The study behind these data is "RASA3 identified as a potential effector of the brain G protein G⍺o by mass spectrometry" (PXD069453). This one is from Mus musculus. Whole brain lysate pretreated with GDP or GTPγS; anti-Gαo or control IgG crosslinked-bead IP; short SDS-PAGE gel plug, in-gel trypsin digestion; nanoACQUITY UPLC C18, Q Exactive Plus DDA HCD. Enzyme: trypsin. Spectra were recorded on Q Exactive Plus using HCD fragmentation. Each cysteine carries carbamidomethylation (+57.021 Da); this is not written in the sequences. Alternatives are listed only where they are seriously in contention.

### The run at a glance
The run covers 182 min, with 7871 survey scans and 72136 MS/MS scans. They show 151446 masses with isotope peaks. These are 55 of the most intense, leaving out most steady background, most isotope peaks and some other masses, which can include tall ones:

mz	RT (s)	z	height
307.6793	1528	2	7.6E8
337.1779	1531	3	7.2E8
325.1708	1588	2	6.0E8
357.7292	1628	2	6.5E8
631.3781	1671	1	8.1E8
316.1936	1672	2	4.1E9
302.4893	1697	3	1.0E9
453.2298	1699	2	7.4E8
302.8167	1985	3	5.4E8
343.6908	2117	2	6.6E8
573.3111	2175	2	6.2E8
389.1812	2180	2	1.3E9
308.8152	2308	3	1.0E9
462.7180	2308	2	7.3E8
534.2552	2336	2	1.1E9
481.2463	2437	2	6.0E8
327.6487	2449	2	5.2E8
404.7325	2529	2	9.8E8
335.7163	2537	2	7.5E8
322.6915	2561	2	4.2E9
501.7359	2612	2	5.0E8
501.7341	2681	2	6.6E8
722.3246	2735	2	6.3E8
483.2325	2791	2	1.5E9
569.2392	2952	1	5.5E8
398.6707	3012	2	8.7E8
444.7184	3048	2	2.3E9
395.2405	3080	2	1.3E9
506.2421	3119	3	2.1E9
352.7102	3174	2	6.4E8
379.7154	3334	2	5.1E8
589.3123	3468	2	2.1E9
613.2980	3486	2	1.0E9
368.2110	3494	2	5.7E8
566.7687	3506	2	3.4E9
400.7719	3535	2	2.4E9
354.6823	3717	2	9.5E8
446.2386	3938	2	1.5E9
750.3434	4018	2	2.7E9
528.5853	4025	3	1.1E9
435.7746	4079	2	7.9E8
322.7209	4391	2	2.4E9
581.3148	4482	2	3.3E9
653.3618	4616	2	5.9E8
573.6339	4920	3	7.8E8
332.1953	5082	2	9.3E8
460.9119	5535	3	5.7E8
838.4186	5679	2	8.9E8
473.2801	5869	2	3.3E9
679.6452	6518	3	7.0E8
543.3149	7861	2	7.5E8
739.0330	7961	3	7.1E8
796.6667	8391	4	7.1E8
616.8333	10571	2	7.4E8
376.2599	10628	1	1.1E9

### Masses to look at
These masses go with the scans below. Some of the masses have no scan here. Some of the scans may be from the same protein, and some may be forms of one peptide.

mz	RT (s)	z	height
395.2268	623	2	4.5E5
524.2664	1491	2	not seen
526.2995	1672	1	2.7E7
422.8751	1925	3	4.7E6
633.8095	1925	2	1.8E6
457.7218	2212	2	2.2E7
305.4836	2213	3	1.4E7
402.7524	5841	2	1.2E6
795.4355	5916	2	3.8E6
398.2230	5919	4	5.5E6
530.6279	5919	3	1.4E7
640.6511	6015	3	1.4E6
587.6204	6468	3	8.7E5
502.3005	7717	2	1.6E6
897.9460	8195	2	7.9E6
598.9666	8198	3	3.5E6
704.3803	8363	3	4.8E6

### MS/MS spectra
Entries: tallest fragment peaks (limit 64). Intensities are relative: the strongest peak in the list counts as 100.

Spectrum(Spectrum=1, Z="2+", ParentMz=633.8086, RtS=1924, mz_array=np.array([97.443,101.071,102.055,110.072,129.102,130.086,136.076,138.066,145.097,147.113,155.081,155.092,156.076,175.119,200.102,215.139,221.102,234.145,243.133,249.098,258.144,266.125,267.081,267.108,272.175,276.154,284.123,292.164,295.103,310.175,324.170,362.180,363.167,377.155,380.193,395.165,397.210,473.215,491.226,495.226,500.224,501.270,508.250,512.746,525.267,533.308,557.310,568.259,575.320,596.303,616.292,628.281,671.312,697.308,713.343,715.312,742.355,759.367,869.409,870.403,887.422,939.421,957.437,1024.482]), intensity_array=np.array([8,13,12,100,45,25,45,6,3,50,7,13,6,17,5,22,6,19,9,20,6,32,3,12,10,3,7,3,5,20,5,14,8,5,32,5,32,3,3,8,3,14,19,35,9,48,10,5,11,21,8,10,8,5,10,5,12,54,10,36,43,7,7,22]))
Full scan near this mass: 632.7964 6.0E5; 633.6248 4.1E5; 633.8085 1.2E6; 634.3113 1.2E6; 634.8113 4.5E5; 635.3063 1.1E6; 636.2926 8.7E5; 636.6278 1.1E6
Putative peptide: LEHQYAQSYK [very high]
From: Nuclear distribution protein nudE-like 1 (Ndel1, Q9ERR1)
Fragment ions:
ion	m/z
y(1)	147.113
y(2)	310.175
y(3)	397.210
y(4)	525.267
y(5)	596.303
y(6)	759.367
y(7)	887.422
y(8)	1024.482
y(8)^2+	512.746
b(2)	243.133
b(3)	380.193
b(4)	508.250
b(5)	671.312
b(6)	742.355
b(7)	870.403
b(8)	957.437
y(1)-H2O	129.102
y(1)-NH3	130.086
y(2)-H2O	292.164
y(7)-H2O	869.409
y(9)-H2O^2+	568.259
b(3)-H2O	362.180
b(4)-NH3	491.226
b(6)-NH3^2+	363.167
b(8)-H2O	939.421
a(2)	215.139
int. AQ	200.102
int. EH-H2O	249.098
int. HQ	266.125
int. EH	267.108
int. EHQ-H2O	377.155
int. EHQ	395.165
int. HQYA	500.224
immonium Q	101.071
immonium E	102.055
immonium H	110.072
immonium Y	136.076

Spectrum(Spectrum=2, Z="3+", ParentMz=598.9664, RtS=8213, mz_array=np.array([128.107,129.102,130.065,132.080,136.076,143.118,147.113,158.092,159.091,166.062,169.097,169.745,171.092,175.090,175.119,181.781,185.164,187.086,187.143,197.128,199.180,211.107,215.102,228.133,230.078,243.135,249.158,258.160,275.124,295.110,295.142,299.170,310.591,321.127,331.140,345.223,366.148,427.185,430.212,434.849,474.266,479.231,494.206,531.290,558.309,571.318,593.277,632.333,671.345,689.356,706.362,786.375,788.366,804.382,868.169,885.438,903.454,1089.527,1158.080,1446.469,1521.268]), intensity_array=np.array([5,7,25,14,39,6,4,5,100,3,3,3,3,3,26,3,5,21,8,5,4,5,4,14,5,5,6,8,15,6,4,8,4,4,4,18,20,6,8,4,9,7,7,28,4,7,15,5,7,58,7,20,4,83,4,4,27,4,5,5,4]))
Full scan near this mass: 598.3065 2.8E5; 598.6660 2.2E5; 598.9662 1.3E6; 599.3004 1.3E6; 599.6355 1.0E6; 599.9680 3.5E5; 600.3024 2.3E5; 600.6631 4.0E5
Putative peptide: VQAMYIWVDGTGEGLR [very high]
From: Glutamine synthetase (Glul, P15105)
Fragment ions:
ion	m/z
y(1)	175.119
y(3)	345.223
y(4)	474.266
y(5)	531.290
y(6)	632.333
y(7)	689.356
y(8)	804.382
y(9)	903.454
y(10)	1089.527
b(2)	228.133
b(3)	299.170
b(4)	430.212
b(5)	593.277
b(6)	706.362
y(1)-NH3	158.092
y(7)-H2O	671.345
y(8)-H2O	786.375
y(9)-H2O	885.438
b(2)-NH3	211.107
int. VD	215.102
int. MY	295.110
int. QAM	331.140
int. AMY	366.148
int. AMYI	479.231
int. QAMY	494.206
immonium Y	136.076
immonium W	159.091

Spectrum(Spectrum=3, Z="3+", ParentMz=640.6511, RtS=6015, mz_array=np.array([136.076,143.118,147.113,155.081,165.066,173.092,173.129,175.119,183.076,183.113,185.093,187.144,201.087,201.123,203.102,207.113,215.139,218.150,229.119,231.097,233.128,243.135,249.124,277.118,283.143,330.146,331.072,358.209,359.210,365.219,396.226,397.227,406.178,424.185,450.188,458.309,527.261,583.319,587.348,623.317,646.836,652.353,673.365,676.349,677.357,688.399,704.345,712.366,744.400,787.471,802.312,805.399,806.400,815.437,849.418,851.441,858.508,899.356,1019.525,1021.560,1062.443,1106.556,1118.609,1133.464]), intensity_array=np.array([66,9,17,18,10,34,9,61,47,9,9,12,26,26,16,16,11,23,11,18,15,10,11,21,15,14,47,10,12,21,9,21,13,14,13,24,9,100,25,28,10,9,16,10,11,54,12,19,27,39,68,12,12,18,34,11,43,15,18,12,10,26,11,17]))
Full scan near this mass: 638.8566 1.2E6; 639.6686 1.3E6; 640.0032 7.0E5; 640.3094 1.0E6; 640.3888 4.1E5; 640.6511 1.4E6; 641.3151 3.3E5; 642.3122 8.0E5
Putative peptide: RPSAN[Deamidated]CDPYAVTEAIVR [high]
From: Glutamine synthetase (Glul, P15105)
Fragment ions:
ion	m/z
y(1)	175.119
y(4)	458.309
y(5)	587.348
y(6)	688.399
y(7)	787.471
y(8)	858.508
y(9)	1021.560
y(10)	1118.609
b(5)	527.261
b(7)	802.312
b(8)	899.356
b(8)^2+	450.188
b(9)	1062.443
b(10)	1133.464
immonium Y	136.076

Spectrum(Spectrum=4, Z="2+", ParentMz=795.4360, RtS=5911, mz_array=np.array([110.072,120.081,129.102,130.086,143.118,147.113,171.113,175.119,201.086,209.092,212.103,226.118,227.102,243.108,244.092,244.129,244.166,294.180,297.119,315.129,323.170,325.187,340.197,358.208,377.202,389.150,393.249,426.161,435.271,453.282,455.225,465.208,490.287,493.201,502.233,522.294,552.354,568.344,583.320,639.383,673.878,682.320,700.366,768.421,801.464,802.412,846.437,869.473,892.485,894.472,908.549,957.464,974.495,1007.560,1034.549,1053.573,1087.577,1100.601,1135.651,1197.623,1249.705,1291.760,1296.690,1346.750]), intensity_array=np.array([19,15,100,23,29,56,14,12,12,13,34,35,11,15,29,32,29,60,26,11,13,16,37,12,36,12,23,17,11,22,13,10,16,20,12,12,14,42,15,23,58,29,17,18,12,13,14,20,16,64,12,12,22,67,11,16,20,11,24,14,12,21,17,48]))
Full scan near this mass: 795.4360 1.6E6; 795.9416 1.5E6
Putative peptide: KDPNKLVLCEVFK [very high]
From: Glutamine synthetase (Glul, P15105)
Fragment ions:
ion	m/z
y(1)	147.113
y(2)	294.180
y(3)	393.249
y(4)	522.294
y(5)	682.320
y(7)	894.472
y(8)	1007.560
y(9)	1135.651
y(10)	1249.705
y(11)	1346.750
y(11)^2+	673.878
b(2)	244.129
b(4)	455.225
b(5)	583.320
b(8)	908.549
b(10)	1197.623
b(11)	1296.690
y(1)-H2O	129.102
y(1)-NH3	130.086
b(2)-H2O	226.118
b(2)-NH3	227.102
b(3)-H2O	323.170
b(6)-NH3^2+	340.197
int. PN	212.103
int. CEV	389.150
int. PNKL	453.282
int. VLCE	502.233
immonium F	120.081

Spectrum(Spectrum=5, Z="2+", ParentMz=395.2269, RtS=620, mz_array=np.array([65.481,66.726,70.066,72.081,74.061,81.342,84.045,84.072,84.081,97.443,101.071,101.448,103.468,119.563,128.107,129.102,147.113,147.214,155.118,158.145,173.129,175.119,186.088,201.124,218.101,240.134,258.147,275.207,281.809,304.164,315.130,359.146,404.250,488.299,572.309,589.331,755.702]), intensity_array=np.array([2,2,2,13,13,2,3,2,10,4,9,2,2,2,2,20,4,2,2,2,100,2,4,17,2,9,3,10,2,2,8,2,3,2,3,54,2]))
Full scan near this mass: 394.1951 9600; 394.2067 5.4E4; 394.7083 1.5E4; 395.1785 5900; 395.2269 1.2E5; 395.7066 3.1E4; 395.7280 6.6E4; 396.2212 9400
Putative peptide: TVGQEKK [low]
From: Glutamine synthetase (Glul, P15105), if the peptide is right
Fragment ions:
ion	m/z
y(1)	147.113
y(2)	275.207
y(3)	404.250
y(5)	589.331
b(2)	201.124
b(3)	258.147
y(1)-H2O	129.102
y(5)-NH3	572.309
b(3)-H2O	240.134
a(1)	74.061
a(2)	173.129
int. GQ	186.088
int. GQE	315.130
immonium V	72.081
immonium E-H2O	84.045
immonium K-NH3	84.081
immonium Q	101.071

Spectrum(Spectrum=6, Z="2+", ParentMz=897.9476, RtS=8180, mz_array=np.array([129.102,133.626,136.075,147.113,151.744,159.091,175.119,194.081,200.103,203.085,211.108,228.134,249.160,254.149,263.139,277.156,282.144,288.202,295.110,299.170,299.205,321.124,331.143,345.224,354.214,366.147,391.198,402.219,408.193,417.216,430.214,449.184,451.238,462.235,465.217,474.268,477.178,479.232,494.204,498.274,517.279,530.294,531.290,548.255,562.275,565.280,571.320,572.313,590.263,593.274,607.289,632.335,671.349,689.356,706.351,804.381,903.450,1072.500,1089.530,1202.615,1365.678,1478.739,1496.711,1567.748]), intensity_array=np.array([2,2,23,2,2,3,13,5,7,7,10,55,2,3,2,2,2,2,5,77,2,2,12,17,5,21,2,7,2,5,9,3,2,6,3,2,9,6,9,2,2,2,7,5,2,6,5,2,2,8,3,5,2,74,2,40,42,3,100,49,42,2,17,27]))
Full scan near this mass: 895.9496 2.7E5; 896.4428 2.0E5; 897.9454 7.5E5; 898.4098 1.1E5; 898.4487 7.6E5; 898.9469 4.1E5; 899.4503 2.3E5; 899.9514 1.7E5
The same neutral mass as scan 2, in a different charge state. Recurring here: that scan's y(3), y(4), y(5), y(6), y(7), y(8), y(9) and y(10).
Putative peptide: VQAMYIWVDGTGEGLR [very high]
From: Glutamine synthetase (Glul, P15105)
Fragment ions:
ion	m/z
y(1)	175.119
y(2)	288.202
y(3)	345.224
y(4)	474.268
y(5)	531.290
y(6)	632.335
y(7)	689.356
y(8)	804.381
y(9)	903.450
y(10)	1089.530
y(11)	1202.615
y(12)	1365.678
y(13)	1496.711
y(14)	1567.748
b(2)	228.134
b(3)	299.170
b(4)	430.214
b(5)	593.274
b(6)	706.351
y(7)-H2O	671.349
y(10)-NH3	1072.500
b(2)-NH3	211.108
b(3)-NH3	282.144
a(4)	402.219
a(5)	565.280
int. QA	200.103
int. AM	203.085
int. YI-CO	249.160
int. YI	277.156
int. MY	295.110
int. QAM	331.143
int. AMY	366.147
int. MYI	408.193
int. AMYI	479.232
int. QAMY	494.204
immonium Y	136.075
immonium W	159.091

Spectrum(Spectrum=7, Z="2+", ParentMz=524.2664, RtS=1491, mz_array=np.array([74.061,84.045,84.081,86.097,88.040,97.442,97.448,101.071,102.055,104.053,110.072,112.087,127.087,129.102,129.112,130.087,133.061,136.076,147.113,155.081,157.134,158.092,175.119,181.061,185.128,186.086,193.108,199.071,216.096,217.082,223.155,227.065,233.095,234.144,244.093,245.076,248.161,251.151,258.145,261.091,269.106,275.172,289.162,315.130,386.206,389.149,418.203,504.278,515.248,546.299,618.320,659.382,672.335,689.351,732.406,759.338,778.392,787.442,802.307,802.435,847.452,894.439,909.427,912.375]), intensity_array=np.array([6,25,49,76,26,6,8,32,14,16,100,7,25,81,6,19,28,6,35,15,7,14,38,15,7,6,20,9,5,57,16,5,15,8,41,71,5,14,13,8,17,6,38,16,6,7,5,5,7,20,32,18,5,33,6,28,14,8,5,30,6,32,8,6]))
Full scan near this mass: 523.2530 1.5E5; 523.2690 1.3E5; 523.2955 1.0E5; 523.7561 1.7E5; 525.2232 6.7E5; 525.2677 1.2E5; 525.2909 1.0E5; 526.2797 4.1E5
Putative peptide: MEQIKENR [very high]
From: Stathmin-2 (Stmn2, P55821)
Fragment ions:
ion	m/z
y(1)	175.119
y(2)	289.162
y(3)	418.203
y(4)	546.299
y(5)	659.382
y(6)	787.442
b(2)	261.091
b(3)	389.149
y(1)-NH3	158.092
a(2)	233.095
immonium E-H2O	84.045
immonium K-NH3	84.081
immonium L/I	86.097
immonium Q	101.071
immonium E	102.055
immonium M	104.053
immonium R-NH3	112.087

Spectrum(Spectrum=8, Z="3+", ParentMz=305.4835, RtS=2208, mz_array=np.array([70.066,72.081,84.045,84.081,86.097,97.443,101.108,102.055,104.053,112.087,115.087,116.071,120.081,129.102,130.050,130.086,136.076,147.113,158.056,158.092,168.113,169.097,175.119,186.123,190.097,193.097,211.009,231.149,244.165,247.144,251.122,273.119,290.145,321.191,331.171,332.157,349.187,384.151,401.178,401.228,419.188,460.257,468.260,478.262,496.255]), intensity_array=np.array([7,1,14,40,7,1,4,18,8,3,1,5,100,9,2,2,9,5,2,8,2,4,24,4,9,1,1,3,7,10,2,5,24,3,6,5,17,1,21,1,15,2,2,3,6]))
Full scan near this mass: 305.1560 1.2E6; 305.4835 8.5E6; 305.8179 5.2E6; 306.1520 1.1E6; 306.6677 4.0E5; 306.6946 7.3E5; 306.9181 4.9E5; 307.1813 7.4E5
Putative peptide: KGYFEDR [very high]
From: Glutamine synthetase (Glul, P15105)
Fragment ions:
ion	m/z
y(1)	175.119
y(2)	290.145
y(3)	419.188
b(2)	186.123
b(3)	349.187
b(4)	496.255
y(1)-NH3	158.092
y(2)-NH3	273.119
y(3)-H2O	401.178
b(2)-H2O	168.113
b(2)-NH3	169.097
b(3)-NH3	332.157
a(1)	101.108
a(3)	321.191
a(4)	468.260
immonium E-H2O	84.045
immonium K-NH3	84.081
immonium E	102.055
immonium R-NH3	112.087
immonium F	120.081
immonium Y	136.076

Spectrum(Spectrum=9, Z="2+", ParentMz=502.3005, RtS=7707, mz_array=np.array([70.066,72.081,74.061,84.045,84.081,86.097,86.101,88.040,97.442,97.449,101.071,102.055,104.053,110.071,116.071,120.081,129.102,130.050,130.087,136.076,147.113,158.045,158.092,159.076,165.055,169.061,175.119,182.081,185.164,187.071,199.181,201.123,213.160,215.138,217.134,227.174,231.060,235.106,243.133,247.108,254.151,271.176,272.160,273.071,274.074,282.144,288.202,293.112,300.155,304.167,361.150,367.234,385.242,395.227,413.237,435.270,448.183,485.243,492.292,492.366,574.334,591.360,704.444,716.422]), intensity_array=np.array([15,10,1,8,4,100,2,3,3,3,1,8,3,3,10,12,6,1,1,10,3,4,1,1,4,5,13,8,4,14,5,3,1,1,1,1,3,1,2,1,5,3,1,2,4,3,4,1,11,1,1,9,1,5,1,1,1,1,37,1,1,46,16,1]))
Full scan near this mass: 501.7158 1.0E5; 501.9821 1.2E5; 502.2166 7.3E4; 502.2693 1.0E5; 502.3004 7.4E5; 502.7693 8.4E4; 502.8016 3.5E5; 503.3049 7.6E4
Putative peptide: EGLIVGFIR [very high]
From: Vacuolar protein sorting-associated protein 51 homolog (Vps51, Q3UVL4)
Fragment ions:
ion	m/z
y(1)	175.119
y(2)	288.202
y(3)	435.270
y(4)	492.292
y(5)	591.360
y(6)	704.444
b(2)	187.071
b(3)	300.155
b(4)	413.237
y(1)-NH3	158.092
y(2)-NH3	271.176
y(5)-NH3	574.334
b(2)-H2O	169.061
b(3)-H2O	282.144
b(4)-H2O	395.227
a(1)	102.055
a(2)	159.076
a(3)	272.160
a(4)	385.242
int. IV-CO	185.164
int. LI-CO	199.181
int. IV	213.160
int. LI	227.174
int. VGF	304.167
immonium V	72.081
immonium E-H2O	84.045
immonium L/I	86.097
immonium F	120.081

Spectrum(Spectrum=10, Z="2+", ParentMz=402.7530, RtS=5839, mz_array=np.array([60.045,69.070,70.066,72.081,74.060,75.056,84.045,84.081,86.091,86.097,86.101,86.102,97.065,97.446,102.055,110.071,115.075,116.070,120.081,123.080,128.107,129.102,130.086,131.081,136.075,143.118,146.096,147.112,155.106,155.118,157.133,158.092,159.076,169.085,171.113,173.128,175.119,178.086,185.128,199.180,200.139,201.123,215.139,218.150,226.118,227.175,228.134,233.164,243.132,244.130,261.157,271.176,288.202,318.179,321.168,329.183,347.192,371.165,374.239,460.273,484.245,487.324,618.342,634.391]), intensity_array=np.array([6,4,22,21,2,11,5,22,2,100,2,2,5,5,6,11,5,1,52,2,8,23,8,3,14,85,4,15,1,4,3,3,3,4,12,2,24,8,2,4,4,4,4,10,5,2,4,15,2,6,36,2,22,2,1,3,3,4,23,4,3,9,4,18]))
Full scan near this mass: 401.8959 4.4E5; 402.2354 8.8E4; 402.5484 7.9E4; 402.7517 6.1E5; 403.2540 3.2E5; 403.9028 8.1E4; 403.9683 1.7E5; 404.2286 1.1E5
Putative peptide: GIFLINK [moderate]
From: Polyglutamylase complex subunit TTLL1 (Ttll1, Q91V51), if the peptide is right
Fragment ions:
ion	m/z
y(1)	147.112
y(2)	261.157
y(3)	374.239
y(4)	487.324
y(5)	634.391
b(2)	171.113
b(3)	318.179
y(1)-H2O	129.102
y(1)-NH3	130.086
y(2)-NH3	244.130
a(2)	143.118
int. LI-CO	199.180
int. IN-CO	200.139
int. LI	227.175
int. IN	228.134
immonium K-NH3	84.081
immonium L/I	86.097
immonium F	120.081

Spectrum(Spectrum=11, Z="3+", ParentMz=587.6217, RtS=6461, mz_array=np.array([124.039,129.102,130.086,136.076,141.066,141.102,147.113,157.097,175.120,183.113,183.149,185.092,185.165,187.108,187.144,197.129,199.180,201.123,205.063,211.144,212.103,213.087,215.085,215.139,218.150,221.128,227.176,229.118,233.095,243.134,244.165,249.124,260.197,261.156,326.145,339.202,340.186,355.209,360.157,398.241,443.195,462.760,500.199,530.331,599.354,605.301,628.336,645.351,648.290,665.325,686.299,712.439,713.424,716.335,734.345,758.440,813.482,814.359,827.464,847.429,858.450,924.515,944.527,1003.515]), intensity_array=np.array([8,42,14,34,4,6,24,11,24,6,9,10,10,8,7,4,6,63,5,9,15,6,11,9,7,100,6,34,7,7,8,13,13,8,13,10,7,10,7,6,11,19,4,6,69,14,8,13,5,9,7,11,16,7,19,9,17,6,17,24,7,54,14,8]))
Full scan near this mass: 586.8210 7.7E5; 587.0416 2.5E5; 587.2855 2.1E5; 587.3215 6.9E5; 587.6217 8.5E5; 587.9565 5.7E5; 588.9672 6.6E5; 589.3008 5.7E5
Putative peptide: none found

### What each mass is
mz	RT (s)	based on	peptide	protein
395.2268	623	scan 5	TVGQEKK (uncertain)	Glul, if the peptide is right
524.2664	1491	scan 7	MEQIKENR	Stmn2
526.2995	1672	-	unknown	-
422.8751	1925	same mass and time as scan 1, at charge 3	LEHQYAQSYK	Ndel1
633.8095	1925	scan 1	LEHQYAQSYK	Ndel1
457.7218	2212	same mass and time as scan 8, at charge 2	KGYFEDR	Glul
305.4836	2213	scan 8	KGYFEDR	Glul
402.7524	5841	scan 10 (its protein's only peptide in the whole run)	GIFLINK (uncertain)	Ttll1, if the peptide is right (rests on one peptide)
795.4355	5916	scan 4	KDPNKLVLCEVFK	Glul
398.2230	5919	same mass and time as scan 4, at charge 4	KDPNKLVLCEVFK	Glul
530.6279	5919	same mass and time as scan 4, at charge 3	KDPNKLVLCEVFK	Glul
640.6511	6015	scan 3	RPSAN[Deamidated]CDPYAVTEAIVR	Glul
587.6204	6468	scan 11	unknown	-
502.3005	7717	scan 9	EGLIVGFIR	Vps51
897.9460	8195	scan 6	VQAMYIWVDGTGEGLR	Glul
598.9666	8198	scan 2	VQAMYIWVDGTGEGLR	Glul
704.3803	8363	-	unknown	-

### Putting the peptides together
- Scans 2, 3, 4, 6 and 8: 4 peptides of Glutamine synthetase (Glul, P15105). These scans cover residues 26-41, 91-103 and 334-357 of its 373 residues. Scan 5 may belong here too.